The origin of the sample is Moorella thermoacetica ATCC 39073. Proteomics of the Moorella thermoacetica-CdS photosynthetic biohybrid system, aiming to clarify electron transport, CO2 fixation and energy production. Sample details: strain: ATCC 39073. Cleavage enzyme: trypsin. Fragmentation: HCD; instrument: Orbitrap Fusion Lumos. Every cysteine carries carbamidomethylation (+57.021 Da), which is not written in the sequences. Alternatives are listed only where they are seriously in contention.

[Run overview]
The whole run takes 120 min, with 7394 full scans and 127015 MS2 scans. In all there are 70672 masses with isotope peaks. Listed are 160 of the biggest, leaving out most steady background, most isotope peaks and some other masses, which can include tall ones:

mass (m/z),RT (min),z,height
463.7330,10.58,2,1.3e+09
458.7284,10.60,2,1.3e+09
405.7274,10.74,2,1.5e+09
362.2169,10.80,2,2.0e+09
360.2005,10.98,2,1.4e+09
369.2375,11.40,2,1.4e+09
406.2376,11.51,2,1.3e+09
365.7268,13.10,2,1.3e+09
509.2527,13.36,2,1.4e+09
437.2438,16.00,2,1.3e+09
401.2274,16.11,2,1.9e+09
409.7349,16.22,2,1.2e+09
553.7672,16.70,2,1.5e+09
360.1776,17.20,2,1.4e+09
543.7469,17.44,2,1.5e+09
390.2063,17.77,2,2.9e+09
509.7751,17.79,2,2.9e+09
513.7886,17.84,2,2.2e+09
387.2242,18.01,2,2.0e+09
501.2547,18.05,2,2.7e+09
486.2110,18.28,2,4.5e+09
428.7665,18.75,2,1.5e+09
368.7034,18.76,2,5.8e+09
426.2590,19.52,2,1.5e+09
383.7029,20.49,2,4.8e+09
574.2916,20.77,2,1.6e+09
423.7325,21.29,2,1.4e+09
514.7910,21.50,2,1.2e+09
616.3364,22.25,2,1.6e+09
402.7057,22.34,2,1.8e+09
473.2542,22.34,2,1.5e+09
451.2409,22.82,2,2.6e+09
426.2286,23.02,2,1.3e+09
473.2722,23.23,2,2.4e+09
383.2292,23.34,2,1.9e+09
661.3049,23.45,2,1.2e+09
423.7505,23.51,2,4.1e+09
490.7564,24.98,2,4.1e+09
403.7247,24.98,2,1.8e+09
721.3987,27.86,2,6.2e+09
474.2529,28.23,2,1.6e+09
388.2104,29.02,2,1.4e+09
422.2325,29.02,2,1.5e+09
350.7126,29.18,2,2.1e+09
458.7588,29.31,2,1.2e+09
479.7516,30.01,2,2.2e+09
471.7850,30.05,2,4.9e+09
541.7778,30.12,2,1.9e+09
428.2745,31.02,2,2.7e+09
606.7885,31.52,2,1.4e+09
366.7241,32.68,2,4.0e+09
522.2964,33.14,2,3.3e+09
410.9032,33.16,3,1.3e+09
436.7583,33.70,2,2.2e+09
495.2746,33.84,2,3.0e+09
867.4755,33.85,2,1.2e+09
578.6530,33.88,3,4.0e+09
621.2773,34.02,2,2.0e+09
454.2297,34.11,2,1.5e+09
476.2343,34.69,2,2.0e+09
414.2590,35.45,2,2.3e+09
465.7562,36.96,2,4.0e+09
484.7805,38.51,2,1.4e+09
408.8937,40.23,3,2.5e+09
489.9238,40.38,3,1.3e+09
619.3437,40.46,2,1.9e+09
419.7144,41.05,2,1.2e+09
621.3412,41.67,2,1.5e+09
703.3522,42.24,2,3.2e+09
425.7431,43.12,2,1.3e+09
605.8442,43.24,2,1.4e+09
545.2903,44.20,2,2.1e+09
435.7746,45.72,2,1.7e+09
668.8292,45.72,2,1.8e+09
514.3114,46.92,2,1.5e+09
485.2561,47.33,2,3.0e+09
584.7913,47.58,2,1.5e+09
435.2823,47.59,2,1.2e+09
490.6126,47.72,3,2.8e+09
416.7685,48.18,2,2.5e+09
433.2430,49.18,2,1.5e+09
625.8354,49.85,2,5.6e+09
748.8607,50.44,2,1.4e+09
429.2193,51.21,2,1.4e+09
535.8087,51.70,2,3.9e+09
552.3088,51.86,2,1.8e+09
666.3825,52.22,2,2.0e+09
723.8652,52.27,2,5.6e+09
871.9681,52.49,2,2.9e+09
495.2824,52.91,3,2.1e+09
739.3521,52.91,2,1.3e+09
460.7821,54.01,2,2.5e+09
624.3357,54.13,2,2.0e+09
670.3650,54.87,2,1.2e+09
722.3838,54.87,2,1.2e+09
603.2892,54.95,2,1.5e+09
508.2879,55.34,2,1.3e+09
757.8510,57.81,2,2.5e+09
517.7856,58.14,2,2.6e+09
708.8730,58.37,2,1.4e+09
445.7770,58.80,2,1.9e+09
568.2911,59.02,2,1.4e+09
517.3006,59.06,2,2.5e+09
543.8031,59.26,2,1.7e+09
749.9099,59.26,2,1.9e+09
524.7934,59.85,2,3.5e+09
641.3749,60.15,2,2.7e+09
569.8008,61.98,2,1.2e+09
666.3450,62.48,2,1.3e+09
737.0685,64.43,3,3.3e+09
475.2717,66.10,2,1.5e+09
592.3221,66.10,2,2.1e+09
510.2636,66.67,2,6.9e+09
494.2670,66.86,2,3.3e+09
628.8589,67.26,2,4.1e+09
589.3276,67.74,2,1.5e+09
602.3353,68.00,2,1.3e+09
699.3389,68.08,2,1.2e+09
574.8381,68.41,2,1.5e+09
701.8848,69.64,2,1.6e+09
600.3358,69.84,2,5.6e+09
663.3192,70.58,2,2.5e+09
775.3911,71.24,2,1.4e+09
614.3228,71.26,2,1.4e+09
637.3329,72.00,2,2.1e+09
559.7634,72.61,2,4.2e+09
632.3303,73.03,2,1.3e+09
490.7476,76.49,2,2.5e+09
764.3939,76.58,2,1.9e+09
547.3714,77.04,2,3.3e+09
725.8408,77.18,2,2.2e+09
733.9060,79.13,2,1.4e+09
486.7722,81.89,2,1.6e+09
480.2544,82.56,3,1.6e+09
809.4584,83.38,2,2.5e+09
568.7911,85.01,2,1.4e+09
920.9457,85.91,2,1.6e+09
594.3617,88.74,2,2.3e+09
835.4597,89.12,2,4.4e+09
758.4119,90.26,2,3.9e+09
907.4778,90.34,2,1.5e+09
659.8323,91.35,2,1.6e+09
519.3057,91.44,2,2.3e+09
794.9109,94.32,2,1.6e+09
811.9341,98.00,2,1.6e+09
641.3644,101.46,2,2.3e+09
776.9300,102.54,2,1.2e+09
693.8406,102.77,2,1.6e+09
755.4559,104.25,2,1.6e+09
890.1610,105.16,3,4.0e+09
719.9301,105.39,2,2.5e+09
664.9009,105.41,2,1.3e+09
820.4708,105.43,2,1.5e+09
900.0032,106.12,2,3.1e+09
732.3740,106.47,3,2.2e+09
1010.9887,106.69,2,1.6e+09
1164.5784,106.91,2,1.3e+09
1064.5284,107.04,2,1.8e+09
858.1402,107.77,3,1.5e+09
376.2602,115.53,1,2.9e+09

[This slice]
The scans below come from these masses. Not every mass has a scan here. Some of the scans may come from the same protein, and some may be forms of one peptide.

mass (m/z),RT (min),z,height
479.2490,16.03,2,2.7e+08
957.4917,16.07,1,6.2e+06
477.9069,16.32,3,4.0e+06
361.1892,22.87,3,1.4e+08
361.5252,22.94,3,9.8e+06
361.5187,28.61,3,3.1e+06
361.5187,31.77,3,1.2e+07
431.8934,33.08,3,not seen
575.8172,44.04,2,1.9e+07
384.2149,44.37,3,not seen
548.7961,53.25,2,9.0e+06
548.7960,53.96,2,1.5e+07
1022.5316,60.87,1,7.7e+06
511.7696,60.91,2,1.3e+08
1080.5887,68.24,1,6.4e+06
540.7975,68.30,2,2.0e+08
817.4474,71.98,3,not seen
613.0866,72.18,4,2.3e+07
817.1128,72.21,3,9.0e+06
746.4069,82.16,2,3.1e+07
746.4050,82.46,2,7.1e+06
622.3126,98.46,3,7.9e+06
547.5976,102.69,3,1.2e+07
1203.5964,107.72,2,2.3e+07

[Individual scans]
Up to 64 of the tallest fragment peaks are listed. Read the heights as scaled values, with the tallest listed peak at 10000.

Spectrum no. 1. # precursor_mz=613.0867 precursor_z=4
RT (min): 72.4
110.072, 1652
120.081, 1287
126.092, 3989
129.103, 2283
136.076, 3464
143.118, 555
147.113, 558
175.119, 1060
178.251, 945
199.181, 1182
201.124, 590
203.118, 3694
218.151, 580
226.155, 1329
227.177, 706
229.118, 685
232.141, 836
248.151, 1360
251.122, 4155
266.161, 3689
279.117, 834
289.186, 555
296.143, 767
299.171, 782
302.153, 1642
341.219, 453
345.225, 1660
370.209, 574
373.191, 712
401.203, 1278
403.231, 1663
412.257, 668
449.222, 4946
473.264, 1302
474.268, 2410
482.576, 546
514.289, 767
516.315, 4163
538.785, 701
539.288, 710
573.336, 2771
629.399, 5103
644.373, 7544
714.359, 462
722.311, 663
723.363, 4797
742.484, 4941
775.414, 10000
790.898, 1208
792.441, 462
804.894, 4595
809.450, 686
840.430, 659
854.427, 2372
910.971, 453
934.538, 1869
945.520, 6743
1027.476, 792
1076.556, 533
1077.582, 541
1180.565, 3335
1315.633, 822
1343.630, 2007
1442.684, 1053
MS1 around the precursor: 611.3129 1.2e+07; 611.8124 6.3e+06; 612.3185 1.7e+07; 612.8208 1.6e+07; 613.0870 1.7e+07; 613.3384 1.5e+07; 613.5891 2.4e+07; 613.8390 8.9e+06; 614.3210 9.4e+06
Call: HKPIFTPHVDTGDYVIIINAAK (probable, 90%)
Annotation: y1 at 147.113; y2 at 218.151; y3 at 289.186; y4 at 403.231; y5 at 516.315; y6 at 629.399; y7 at 742.484; b2 at 266.161; b13^2 at 723.363; b13^3 at 482.576; b14^2 at 804.894; b15^2 at 854.427; b16^2 at 910.971; y1-H2O at 129.103; y2-NH3 at 201.124; b2-H2O at 248.151; b13-H2O^2 at 714.359; internal-INA at 299.171; internal-IIN at 341.219; internal-INAA at 370.209; internal-IINA at 412.257; imm. H at 110.072; imm. F at 120.081; imm. Y at 136.076

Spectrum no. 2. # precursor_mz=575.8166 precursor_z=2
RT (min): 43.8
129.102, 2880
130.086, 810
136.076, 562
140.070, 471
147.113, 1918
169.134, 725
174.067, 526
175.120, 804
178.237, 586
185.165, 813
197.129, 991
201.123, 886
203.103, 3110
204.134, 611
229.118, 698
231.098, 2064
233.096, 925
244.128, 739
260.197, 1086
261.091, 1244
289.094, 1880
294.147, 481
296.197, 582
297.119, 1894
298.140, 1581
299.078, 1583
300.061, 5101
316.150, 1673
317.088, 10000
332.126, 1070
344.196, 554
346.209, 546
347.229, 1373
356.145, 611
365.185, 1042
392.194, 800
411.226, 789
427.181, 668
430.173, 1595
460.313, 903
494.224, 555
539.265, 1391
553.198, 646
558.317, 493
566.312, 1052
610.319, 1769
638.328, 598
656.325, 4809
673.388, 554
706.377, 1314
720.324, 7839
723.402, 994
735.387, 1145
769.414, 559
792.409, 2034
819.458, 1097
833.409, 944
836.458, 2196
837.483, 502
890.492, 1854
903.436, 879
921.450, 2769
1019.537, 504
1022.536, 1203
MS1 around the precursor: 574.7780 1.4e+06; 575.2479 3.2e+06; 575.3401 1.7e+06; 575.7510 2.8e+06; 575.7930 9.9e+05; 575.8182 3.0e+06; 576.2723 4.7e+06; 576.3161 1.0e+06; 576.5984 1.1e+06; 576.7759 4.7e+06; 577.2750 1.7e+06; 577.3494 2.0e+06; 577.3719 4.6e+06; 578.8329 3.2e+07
Call: KWYVIDAAGK (probable, 90%)
Annotation: y1 at 147.113; y2 at 204.134; y4 at 346.209; y7 at 673.388; y8 at 836.458; y9 at 1022.536; y1-H2O at 129.102; y1-NH3 at 130.086; imm. Y at 136.076
Apparently also in the isolation window: TEEGPVFNMK, charge 2, m/z 576.27; its peaks: b2 at 231.098; y3 at 392.194; y4 at 539.265; y6 at 735.387; y7 at 792.409; y8 at 921.450

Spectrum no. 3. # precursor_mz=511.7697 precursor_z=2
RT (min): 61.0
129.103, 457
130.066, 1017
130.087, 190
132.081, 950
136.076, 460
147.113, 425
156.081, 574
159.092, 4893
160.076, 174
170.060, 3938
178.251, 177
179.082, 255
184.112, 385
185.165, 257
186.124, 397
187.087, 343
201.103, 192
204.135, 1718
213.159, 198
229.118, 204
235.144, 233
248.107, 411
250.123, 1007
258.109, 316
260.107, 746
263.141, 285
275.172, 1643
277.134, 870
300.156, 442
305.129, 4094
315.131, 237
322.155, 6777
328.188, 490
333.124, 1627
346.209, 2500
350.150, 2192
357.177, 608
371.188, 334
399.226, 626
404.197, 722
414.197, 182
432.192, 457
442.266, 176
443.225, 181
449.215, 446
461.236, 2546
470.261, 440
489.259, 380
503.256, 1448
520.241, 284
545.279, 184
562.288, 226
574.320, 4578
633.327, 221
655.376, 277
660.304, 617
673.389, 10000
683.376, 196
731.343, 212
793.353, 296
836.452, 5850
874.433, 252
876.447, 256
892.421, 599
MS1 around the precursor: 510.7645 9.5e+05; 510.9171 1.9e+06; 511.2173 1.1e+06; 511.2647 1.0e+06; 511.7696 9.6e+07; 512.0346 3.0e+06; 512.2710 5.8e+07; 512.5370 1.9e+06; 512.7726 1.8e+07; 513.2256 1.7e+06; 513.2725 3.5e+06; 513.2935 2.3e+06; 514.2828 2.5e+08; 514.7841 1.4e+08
Against scan 2, the neutral mass is about 128.09 Da lighter. Recurring here: that scan's y1, y2, y4, y7 and y8.
Call: WYVIDAAGK (confident, 99%)
Annotation: y1 at 147.113; y2 at 204.135; y3 at 275.172; y4 at 346.209; y5 at 461.236; y6 at 574.320; y7 at 673.389; y8 at 836.452; b2 at 350.150; b3 at 449.215; y1-H2O at 129.103; y1-NH3 at 130.087; y2-H2O at 186.124; y5-H2O at 443.225; y7-H2O at 655.376; a2 at 322.155; precursor-NH3^2 at 503.256; internal-VI-CO at 185.165; internal-VI at 213.159; internal-ID at 229.118; internal-YV-CO at 235.144; internal-DAA at 258.109; internal-YV at 263.141; internal-IDA at 300.156; internal-DAAG at 315.131; internal-VID at 328.188; internal-VIDA at 399.226; imm. Y at 136.076; imm. W at 159.092

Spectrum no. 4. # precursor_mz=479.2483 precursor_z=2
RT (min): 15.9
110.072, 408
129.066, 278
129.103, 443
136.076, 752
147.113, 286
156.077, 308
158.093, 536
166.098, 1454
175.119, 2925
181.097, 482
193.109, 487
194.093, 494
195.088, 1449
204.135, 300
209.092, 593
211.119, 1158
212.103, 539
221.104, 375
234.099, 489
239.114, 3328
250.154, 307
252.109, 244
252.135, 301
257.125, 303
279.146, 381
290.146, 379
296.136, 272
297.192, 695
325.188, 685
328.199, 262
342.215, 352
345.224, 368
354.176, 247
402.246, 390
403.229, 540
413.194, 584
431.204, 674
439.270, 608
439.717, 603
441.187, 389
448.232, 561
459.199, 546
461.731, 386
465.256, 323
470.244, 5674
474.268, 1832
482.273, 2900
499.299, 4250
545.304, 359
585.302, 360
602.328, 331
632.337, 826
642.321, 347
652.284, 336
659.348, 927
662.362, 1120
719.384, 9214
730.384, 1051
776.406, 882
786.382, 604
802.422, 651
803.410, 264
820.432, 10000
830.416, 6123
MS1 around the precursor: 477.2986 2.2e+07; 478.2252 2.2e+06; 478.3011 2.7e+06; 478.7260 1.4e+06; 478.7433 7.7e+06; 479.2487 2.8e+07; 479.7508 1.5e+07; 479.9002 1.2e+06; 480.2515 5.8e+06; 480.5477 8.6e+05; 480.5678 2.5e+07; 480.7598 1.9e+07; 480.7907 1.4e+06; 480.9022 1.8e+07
Call: HTGYPGGLR (confident, 99%)
Annotation: y1 at 175.119; y3 at 345.224; y4 at 402.246; y5 at 499.299; y5^2 at 250.154; y6 at 662.362; y7 at 719.384; y8 at 820.432; b2 at 239.114; b3 at 296.136; b4 at 459.199; y1-NH3 at 158.093; y3-NH3 at 328.199; y5-NH3 at 482.273; y8-H2O at 802.422; y8-NH3 at 803.410; b2-H2O at 221.104; b4-H2O at 441.187; b7-H2O at 652.284; a2 at 211.119; a4 at 431.204; precursor-H2O^2 at 470.244; internal-PGG at 212.103; internal-PGGL at 325.188; imm. H at 110.072; imm. Y at 136.076

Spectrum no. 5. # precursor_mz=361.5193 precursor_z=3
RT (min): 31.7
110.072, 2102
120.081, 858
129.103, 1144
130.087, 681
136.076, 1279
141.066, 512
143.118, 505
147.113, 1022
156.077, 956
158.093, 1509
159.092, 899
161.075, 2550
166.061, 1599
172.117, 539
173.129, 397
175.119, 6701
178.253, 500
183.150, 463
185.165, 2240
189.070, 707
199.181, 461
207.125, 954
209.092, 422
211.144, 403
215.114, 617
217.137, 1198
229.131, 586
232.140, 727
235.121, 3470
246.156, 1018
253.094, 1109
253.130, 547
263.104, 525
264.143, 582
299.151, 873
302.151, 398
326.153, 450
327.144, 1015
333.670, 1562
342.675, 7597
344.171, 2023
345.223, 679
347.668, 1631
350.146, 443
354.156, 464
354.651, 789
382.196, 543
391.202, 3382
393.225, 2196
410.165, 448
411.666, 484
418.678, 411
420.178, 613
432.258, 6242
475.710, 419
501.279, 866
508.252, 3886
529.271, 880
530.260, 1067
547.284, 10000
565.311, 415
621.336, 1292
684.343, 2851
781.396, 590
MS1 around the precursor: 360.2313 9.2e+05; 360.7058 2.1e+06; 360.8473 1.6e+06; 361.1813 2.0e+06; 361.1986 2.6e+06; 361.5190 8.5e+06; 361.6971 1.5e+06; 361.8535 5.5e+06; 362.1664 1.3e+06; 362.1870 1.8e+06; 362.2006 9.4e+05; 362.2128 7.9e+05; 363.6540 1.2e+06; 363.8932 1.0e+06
Call: GMIPHN[Deamidated]SLGR (confident, 99%)
Annotation: y1 at 175.119; y2 at 232.140; y3 at 345.223; y4 at 432.258; y5 at 547.284; y6 at 684.343; y6^2 at 342.675; y7 at 781.396; y7^2 at 391.202; b2 at 189.070; b3 at 302.151; b6^2 at 326.153; y1-NH3 at 158.093; y2-NH3 at 215.114; y5-H2O at 529.271; y5-NH3 at 530.260; y6-H2O^2 at 333.670; y7-H2O^2 at 382.196; a2 at 161.075; internal-IP-CO at 183.150; internal-PH-CO at 207.125; internal-IP at 211.144; internal-PH at 235.121; internal-HN[Deamidated] at 253.094; internal-PHN[Deamidated] at 350.146; imm. H at 110.072

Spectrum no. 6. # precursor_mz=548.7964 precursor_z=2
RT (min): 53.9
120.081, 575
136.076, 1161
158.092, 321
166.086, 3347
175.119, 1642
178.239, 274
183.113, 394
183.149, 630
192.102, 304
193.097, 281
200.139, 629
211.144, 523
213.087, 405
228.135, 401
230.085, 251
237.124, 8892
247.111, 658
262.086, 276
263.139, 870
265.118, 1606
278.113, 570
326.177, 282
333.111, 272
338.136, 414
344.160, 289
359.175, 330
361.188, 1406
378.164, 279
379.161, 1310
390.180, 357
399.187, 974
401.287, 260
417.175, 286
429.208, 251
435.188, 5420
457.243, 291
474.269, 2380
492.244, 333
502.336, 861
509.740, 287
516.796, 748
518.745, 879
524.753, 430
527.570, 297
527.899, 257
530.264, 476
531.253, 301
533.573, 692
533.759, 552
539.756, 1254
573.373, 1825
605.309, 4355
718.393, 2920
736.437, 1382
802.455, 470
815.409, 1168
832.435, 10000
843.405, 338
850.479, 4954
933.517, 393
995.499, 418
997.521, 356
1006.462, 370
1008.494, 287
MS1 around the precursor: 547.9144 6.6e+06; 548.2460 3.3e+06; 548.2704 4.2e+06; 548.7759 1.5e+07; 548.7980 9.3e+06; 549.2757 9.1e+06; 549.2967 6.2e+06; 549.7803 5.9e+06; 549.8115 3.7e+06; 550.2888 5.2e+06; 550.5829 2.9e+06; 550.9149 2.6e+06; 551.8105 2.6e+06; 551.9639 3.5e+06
Call: VM[Oxidation]NYATLLR (confident, 99%)
Annotation: y1 at 175.119; y3 at 401.287; y4 at 502.336; y5 at 573.373; y6 at 736.437; y7 at 850.479; y8 at 997.521; b2 at 247.111; y1-NH3 at 158.092; y8-CH4SO at 933.517; b2-CH4SO at 183.113; precursor-CH4SO^2 at 516.796; imm. Y at 136.076
Apparently also in the isolation window: TYNLMIGER, charge 2, m/z 548.78; its peaks: b2 at 265.118; b3 at 379.161; y4 at 474.269; b4 at 492.244; y5 at 605.309; y6 at 718.393; y7 at 832.435; y8 at 995.499

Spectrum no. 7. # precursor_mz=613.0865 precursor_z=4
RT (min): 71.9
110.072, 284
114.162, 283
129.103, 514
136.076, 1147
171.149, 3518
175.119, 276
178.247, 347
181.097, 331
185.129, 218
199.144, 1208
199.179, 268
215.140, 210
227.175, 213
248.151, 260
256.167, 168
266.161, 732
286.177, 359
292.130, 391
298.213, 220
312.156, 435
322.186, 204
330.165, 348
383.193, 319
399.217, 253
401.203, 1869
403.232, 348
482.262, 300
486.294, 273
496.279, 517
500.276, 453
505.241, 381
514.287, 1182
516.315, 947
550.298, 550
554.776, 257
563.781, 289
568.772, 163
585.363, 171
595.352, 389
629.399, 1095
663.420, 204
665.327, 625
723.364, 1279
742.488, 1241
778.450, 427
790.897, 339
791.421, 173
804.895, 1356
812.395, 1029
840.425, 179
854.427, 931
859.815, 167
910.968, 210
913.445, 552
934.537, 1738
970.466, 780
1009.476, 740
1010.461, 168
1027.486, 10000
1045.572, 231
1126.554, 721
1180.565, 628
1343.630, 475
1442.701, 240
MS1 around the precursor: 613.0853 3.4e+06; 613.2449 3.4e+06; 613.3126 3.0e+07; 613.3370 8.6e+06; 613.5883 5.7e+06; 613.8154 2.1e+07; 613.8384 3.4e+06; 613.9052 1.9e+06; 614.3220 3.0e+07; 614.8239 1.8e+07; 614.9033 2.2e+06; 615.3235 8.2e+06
The same precursor as scan 1. Shared peaks include scan 1's b13^2, b14^2, b15^2, b16^2, y4, y5, y6 and y7.
Call: HKPIFTPHVDTGDYVIIINAAK (probable, 90%)
Annotation: y4 at 403.232; y5 at 516.315; y6 at 629.399; y7 at 742.488; b2 at 266.161; b13^2 at 723.364; b14^2 at 804.895; b15^2 at 854.427; b16^2 at 910.968; y1-H2O at 129.103; b2-H2O at 248.151; imm. H at 110.072; imm. Y at 136.076
Apparently also in the isolation window: VVGGTFDEVFR, charge 2, m/z 613.31; its peaks: y1 at 175.119; b2 at 199.144; b3 at 256.167; y2 at 322.186; y4 at 550.298; y5 at 665.327; y6 at 812.395; y7 at 913.445; y8 at 970.466; y9 at 1027.486; y10 at 1126.554

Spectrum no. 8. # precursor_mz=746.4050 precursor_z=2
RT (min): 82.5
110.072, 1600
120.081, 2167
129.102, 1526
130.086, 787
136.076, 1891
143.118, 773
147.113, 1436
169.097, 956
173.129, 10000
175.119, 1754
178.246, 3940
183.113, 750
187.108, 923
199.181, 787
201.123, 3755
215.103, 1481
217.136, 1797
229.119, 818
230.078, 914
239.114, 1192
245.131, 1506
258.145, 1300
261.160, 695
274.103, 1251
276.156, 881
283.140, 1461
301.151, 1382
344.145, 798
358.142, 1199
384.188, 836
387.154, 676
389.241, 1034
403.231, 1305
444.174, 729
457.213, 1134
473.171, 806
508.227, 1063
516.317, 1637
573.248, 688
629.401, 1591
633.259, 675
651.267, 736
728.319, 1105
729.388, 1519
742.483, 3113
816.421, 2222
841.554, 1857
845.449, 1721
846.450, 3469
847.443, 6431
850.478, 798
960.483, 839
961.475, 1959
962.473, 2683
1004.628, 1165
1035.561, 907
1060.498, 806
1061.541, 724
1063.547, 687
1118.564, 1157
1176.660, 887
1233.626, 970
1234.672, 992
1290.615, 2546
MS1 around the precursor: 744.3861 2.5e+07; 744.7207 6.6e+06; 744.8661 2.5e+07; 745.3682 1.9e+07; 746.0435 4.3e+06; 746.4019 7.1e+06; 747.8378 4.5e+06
Relative to scan 7, this peptide measures about 957.52 Da lighter. Shared peaks include scan 7's y4, y5, y6 and y7.
Call: VDTGDYVIIINAAK (confident, 99%)
Annotation: y1 at 147.113; y4 at 403.231; y5 at 516.317; y6 at 629.401; y7 at 742.483; y8 at 841.554; y9 at 1004.628; y11 at 1176.660; b2 at 215.103; b6 at 651.267; y1-H2O at 129.102; y1-NH3 at 130.086; y2-NH3 at 201.123; b6-H2O at 633.259; a2 at 187.108; internal-DTG at 274.103; imm. Y at 136.076

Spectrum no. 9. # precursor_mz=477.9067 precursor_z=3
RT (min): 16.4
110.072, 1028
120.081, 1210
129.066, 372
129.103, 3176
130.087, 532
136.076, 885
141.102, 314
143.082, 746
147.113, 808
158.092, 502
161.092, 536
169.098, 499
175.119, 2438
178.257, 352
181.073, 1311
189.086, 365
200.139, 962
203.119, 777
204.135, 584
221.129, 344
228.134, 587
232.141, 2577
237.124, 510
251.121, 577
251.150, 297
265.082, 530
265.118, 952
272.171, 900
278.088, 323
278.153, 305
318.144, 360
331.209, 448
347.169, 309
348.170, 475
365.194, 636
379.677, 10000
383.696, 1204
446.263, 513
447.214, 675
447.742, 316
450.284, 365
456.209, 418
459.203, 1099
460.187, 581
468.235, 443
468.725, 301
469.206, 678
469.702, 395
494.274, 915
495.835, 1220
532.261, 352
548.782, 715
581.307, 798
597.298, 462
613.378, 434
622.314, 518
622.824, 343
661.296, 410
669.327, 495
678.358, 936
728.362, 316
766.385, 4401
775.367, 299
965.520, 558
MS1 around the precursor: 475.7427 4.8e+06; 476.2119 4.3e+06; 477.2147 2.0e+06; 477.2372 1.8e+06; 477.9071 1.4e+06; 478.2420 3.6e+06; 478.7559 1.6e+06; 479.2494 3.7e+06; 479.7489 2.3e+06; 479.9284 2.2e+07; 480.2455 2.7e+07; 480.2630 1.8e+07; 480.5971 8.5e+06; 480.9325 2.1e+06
Call: STFMAKPHEVER (confident, 99%)
Annotation: y1 at 175.119; y5 at 669.327; y6 at 766.385; y6^2 at 383.696; y7^2 at 447.742; y8 at 965.520; y9^2 at 548.782; y10^2 at 622.314; b2 at 189.086; y1-NH3 at 158.092; b3-H2O at 318.144; a2 at 161.092; imm. H at 110.072; imm. F at 120.081

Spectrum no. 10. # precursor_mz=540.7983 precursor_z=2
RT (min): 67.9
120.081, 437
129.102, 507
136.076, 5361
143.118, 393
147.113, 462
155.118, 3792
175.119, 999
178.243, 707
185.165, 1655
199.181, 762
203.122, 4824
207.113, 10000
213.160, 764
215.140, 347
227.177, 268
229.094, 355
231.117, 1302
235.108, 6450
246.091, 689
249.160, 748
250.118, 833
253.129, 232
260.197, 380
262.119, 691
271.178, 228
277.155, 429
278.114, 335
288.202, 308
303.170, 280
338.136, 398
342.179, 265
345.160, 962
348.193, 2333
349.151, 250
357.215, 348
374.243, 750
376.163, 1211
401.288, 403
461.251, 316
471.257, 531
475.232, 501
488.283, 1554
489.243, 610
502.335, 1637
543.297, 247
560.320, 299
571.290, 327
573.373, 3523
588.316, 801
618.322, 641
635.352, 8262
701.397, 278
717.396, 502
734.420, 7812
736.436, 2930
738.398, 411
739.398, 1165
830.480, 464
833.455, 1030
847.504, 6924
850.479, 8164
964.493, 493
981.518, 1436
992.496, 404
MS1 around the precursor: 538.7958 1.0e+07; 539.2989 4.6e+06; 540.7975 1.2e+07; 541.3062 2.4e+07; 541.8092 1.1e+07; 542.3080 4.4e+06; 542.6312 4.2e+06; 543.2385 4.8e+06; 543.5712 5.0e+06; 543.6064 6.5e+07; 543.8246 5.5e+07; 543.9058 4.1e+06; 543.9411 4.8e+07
Against scan 6, the neutral mass is about 16.00 Da lighter. The peaks in common include scan 6's y1, y3, y4, y5, y6 and y7. Shifted by that mass: that scan's b2 to 231.117, y8 to 981.518.
Call: VMNYATLLR (confident, 99%)
Annotation: y1 at 175.119; y2 at 288.202; y3 at 401.288; y4 at 502.335; y5 at 573.373; y6 at 736.436; y7 at 850.479; y8 at 981.518; b2 at 231.117; b3 at 345.160; y2-NH3 at 271.178; y7-NH3 at 833.455; y8-NH3 at 964.493; a2 at 203.122; internal-NYA at 349.151; imm. Y at 136.076
Apparently also in the isolation window: AYLVFNNLK, charge 2, m/z 541.31; its peaks: y1 at 147.113; b2 at 235.108; y2 at 260.197; b3 at 348.193; y3 at 374.243; y4 at 488.283; y5 at 635.352; y6 at 734.420; y7 at 847.504

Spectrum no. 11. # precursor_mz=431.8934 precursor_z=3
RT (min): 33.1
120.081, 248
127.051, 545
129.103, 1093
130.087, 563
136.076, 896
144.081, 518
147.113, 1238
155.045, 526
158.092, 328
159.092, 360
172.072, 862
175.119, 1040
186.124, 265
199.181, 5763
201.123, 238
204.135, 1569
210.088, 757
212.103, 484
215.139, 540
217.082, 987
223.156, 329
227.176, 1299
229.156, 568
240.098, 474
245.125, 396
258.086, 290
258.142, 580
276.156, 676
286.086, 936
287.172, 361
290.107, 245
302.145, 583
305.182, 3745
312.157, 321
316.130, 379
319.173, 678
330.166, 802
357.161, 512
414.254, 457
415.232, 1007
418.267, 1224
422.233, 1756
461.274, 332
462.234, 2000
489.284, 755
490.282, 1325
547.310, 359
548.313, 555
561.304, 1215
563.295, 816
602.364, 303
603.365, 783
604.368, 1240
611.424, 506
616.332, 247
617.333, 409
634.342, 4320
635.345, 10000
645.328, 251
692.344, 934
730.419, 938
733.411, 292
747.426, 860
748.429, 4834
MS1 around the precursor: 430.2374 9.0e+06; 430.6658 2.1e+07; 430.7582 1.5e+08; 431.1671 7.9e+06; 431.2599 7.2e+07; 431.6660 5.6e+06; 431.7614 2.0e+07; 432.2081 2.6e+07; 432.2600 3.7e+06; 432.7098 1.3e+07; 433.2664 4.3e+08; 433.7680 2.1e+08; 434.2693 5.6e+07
Call: unassigned

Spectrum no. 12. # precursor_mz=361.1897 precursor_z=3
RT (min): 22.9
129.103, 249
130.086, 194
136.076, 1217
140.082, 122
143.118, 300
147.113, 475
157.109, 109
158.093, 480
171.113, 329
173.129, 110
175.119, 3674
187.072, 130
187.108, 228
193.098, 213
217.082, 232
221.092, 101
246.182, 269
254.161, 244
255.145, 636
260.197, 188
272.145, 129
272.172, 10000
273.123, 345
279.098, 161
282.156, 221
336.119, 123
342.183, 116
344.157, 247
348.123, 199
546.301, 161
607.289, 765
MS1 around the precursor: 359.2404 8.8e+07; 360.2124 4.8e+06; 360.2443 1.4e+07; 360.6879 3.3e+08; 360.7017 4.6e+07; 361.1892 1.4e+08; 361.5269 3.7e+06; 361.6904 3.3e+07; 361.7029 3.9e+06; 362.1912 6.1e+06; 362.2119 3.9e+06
Against scan 5, this peptide measures about 0.99 Da lighter. Recurring here: that scan's y1. Shifted by that mass, divided by the ion's charge: that scan's y5 to 546.301, y6^2 to 342.183.
Call: GMIPHNSLGR (probable, 90%)
Annotation: y1 at 175.119; y5 at 546.301; y6^2 at 342.183; y1-H2O at 157.109; y1-NH3 at 158.093

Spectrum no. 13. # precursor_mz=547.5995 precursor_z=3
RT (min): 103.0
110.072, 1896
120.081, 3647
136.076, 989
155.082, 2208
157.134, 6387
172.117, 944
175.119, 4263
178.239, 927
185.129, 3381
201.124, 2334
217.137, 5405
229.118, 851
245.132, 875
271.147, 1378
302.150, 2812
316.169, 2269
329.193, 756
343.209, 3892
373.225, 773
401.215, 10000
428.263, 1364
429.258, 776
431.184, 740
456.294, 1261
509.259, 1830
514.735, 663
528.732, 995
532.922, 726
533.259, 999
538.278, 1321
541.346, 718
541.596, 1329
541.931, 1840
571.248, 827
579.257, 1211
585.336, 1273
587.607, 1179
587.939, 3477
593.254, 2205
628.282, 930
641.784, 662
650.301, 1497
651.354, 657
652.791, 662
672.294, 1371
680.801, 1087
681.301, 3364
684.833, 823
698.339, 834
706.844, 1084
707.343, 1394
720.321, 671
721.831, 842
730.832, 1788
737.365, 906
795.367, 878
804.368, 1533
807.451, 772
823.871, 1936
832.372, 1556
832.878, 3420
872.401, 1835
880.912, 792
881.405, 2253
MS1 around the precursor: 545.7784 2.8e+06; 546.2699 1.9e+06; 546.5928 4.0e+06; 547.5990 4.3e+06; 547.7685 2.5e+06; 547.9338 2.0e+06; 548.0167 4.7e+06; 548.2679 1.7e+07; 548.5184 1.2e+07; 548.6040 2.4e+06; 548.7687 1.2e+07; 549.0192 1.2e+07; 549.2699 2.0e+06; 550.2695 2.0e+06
Call: unassigned

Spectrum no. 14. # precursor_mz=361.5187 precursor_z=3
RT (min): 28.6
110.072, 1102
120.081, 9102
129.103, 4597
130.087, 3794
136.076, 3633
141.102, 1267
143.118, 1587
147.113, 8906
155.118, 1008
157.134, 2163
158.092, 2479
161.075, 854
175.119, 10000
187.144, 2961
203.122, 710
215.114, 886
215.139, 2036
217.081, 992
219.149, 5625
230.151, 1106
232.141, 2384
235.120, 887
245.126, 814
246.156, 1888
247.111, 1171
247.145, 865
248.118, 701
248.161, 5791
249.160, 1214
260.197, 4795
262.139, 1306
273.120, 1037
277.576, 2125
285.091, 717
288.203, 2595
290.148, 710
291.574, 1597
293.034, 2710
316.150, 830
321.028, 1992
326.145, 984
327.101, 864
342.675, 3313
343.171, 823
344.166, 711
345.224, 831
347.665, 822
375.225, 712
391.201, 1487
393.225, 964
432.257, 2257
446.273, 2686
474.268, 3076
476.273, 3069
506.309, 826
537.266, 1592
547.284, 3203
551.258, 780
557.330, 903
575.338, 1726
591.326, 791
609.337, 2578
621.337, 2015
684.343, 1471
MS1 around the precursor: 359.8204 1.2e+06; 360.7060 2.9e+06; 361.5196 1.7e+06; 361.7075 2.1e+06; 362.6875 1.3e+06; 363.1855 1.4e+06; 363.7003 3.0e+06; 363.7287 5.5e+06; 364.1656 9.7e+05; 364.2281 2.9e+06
The same precursor as scan 5, but 3 min earlier. Recurring here: scan 5's y1, y2, y3, y4, y5, y6, y6^2 and y7^2.
Call: GMIPHN[Deamidated]SLGR (confident, 99%)
Annotation: y1 at 175.119; y2 at 232.141; y3 at 345.224; y4 at 432.257; y5 at 547.284; y6 at 684.343; y6^2 at 342.675; y7^2 at 391.201; y1-NH3 at 158.092; y2-NH3 at 215.114; a2 at 161.075; internal-N[Deamidated]SL at 316.150; imm. H at 110.072

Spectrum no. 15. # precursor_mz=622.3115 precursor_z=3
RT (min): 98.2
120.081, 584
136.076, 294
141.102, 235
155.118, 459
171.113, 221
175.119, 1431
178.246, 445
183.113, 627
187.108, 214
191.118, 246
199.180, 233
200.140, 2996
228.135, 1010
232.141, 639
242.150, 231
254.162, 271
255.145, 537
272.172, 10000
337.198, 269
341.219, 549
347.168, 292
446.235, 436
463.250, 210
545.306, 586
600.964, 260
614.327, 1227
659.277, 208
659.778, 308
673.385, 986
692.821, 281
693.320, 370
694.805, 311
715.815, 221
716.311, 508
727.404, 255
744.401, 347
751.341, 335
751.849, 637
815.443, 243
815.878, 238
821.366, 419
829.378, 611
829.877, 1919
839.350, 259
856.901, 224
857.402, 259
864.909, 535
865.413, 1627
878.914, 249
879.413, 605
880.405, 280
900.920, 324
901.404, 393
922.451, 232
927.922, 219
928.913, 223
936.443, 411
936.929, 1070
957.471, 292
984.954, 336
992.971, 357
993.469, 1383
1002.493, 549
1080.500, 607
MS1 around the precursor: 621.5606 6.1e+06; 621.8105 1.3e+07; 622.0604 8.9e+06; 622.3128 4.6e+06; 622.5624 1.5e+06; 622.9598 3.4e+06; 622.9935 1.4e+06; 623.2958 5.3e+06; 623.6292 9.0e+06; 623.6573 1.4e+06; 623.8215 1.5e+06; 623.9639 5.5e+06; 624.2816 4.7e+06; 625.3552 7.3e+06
Call: not identified

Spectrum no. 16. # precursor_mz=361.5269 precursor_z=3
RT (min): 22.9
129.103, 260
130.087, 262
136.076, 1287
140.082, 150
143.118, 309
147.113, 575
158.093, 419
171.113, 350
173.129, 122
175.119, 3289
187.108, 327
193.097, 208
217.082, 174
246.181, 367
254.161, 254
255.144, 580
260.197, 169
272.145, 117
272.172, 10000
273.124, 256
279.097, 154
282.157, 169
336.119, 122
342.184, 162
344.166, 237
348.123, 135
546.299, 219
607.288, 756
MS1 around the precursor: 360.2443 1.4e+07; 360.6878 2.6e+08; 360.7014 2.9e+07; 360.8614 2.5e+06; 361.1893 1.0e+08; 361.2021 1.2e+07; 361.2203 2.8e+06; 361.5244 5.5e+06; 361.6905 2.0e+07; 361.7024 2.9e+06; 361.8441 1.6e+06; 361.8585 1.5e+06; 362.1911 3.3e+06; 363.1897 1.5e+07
Call: GMIPHNSLGR isolated at M+1 (possible, 55%)
Annotation: y1 at 175.119; y5 at 546.299; y6^2 at 342.184; y1-NH3 at 158.093

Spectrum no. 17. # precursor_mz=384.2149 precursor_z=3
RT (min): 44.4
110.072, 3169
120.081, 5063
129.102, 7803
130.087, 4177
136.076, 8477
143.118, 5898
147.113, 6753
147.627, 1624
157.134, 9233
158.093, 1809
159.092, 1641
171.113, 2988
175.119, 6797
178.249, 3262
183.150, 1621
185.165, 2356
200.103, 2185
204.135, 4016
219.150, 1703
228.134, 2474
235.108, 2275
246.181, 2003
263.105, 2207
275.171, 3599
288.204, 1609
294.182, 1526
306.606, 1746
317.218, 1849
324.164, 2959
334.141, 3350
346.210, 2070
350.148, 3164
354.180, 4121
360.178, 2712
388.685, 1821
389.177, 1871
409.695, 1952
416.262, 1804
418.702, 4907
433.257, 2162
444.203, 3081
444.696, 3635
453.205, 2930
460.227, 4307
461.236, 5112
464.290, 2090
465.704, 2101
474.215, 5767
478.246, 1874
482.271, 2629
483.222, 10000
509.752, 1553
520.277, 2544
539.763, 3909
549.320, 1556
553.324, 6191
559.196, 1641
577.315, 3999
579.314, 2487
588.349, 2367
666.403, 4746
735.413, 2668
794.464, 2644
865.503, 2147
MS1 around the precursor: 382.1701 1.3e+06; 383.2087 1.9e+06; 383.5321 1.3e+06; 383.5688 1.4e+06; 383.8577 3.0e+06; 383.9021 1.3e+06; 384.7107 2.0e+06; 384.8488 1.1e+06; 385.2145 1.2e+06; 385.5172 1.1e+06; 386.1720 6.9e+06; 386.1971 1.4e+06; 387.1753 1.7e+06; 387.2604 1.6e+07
The same neutral mass as scan 2, at another charge. Recurring here: scan 2's y1, y2 and y4.
Call: KWYVIDAAGK (confident, 99%)
Annotation: y1 at 147.113; y2 at 204.135; y3 at 275.171; y4 at 346.210; y5 at 461.236; b2^2 at 158.093; b3 at 478.246; b4 at 577.315; y1-H2O at 129.102; y1-NH3 at 130.087; a4 at 549.320; internal-AAG at 200.103; imm. Y at 136.076; imm. W at 159.092

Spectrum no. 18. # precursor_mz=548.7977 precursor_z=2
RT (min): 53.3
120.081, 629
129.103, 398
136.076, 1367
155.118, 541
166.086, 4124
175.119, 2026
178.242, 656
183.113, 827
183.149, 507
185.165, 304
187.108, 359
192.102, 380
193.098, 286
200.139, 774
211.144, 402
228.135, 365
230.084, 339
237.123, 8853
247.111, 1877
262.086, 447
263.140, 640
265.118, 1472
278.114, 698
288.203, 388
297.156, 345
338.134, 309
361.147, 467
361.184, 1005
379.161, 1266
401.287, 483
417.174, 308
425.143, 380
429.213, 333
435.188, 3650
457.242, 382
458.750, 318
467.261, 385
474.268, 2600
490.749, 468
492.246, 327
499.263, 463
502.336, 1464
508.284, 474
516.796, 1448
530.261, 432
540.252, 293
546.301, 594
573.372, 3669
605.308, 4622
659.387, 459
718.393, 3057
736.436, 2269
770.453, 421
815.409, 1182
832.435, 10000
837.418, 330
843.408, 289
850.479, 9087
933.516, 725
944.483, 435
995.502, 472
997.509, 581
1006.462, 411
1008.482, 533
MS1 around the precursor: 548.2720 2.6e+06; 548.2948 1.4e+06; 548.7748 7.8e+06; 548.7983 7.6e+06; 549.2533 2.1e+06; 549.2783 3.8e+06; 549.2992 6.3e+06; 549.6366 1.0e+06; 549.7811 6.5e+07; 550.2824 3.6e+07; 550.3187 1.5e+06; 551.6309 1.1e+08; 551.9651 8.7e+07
Same precursor as scan 6. Recurring here: that scan's b2, y1, y3, y4, y5, y6, y7 and y8.
Call: VM[Oxidation]NYATLLR (confident, 99%)
Annotation: y1 at 175.119; y2 at 288.203; y3 at 401.287; y4 at 502.336; y5 at 573.372; y6 at 736.436; y7 at 850.479; y8 at 997.509; y8^2 at 499.263; b2 at 247.111; y8-CH4SO at 933.516; y8-CH4SO^2 at 467.261; y8-NH3^2 at 490.749; b2-CH4SO at 183.113; b3-CH4SO at 297.156; precursor-CH4SO^2 at 516.796; imm. Y at 136.076
Apparently also in the isolation window: TYNLMIGER, charge 2, m/z 548.78; its peaks: b2 at 265.118; y3 at 361.184; b3 at 379.161; y4 at 474.268; b4 at 492.246; y5 at 605.308; y6 at 718.393; y7 at 832.435; y8 at 995.502

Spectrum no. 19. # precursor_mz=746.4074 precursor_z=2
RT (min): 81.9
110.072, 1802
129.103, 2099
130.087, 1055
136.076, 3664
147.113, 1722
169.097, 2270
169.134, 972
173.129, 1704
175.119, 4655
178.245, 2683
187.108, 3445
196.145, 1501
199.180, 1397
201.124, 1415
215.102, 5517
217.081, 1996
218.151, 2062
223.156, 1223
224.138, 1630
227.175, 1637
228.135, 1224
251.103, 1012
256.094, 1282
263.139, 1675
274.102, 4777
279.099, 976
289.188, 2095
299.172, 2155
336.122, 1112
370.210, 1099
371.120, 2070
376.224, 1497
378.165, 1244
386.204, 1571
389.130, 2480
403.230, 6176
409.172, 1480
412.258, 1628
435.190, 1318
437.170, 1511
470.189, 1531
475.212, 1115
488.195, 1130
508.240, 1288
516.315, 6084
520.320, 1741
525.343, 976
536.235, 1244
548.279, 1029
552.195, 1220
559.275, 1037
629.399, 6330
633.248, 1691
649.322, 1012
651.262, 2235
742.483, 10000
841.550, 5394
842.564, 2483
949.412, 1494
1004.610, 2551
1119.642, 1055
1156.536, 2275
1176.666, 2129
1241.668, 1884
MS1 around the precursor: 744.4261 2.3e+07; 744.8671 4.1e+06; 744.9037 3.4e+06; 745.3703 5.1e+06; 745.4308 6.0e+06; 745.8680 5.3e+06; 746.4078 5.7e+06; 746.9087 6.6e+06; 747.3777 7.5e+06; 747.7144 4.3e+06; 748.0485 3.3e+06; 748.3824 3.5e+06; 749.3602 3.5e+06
Same precursor as scan 8. The peaks in common include scan 8's y1, y4, y5, y6, y7, y8, y9 and y11.
Call: VDTGDYVIIINAAK (confident, 99%)
Annotation: y1 at 147.113; y2 at 218.151; y3 at 289.188; y4 at 403.230; y5 at 516.315; y6 at 629.399; y7 at 742.483; y8 at 841.550; y9 at 1004.610; y10 at 1119.642; y11 at 1176.666; b2 at 215.102; b5 at 488.195; b6 at 651.262; y1-H2O at 129.103; y1-NH3 at 130.087; y2-NH3 at 201.124; y4-NH3 at 386.204; b5-H2O at 470.189; b6-H2O at 633.248; a2 at 187.108; internal-II-CO at 199.180; internal-DT at 217.081; internal-II at 227.175; internal-IN at 228.135; internal-DY-CO at 251.103; internal-DTG-H2O at 256.094; internal-YV at 263.139; internal-DTG at 274.102; internal-DY at 279.099; internal-INA at 299.172; internal-GDY at 336.122; internal-INAA at 370.210; internal-YVI at 376.224; internal-DYV at 378.165; internal-DTGD at 389.130; internal-IINA at 412.258; internal-GDYV at 435.190; internal-TGDY at 437.170; imm. Y at 136.076

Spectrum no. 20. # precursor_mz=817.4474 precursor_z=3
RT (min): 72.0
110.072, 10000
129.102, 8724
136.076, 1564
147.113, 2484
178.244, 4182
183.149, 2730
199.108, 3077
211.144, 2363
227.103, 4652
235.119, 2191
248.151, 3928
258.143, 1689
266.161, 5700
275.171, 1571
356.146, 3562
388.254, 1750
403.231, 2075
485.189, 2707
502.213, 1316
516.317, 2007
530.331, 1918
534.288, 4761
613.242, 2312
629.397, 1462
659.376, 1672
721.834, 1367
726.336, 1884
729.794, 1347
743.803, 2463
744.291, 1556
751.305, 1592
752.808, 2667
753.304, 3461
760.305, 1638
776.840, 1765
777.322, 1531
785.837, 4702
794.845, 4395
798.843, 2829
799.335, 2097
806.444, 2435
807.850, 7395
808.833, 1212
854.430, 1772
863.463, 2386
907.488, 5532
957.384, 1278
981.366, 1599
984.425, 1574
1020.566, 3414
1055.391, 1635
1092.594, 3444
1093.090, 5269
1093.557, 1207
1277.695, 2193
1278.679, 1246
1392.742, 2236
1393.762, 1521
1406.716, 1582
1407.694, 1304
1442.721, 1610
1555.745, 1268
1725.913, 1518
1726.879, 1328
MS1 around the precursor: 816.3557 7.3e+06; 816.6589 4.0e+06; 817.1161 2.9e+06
Call: HKPIFTPHVDTGDYVIIINAAK isolated at M+1 (probable, 90%)
Annotation: y1 at 147.113; y4 at 403.231; y5 at 516.317; y6 at 629.397; y13 at 1392.742; y16 at 1725.913; y16^2 at 863.463; y20^2 at 1092.594; b2 at 266.161; b15^2 at 854.430; y1-H2O at 129.102; b2-H2O at 248.151; imm. H at 110.072; imm. Y at 136.076; y20^2 isotope at 1093.090

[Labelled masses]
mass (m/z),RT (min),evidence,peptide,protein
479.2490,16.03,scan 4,HTGYPGGLR,rplM
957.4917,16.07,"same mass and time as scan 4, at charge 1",HTGYPGGLR,rplM
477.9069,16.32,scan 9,STFMAKPHEVER,rplM
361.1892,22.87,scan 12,GMIPHNSLGR,rplM
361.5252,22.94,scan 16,GMIPHNSLGR isolated at M+1 (uncertain),"rplM, if the peptide is right"
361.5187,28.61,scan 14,GMIPHN[Deamidated]SLGR,rplM
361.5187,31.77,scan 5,GMIPHN[Deamidated]SLGR,rplM
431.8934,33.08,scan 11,unlabelled,-
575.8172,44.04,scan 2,KWYVIDAAGK,rplM
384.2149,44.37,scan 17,KWYVIDAAGK,rplM
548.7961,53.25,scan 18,VM[Oxidation]NYATLLR,rplM
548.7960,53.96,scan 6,VM[Oxidation]NYATLLR,rplM
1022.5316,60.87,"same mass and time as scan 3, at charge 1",WYVIDAAGK,rplM
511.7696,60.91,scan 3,WYVIDAAGK,rplM
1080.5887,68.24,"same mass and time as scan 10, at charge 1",VMNYATLLR,rplM
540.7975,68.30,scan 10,VMNYATLLR,rplM
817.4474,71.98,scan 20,HKPIFTPHVDTGDYVIIINAAK isolated at M+1,rplM
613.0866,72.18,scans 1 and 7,HKPIFTPHVDTGDYVIIINAAK,rplM
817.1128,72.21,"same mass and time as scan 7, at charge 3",HKPIFTPHVDTGDYVIIINAAK,rplM
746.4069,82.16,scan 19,VDTGDYVIIINAAK,rplM
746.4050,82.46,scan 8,VDTGDYVIIINAAK,rplM
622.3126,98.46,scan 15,unlabelled,-
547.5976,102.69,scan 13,unlabelled,-
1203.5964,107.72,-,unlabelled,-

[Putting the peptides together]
- Scans 1, 2, 3, 4, 5, 6, 7, 8, 9, 10, 12, 14, 17, 18, 19 and 20: 8 peptides of Large ribosomal subunit protein uL13 (rplM, Q2RFT2). These scans cover residues 2-23, 40-61, 77-94 and 107-116 of its 144 residues. Scan 16 may belong here too.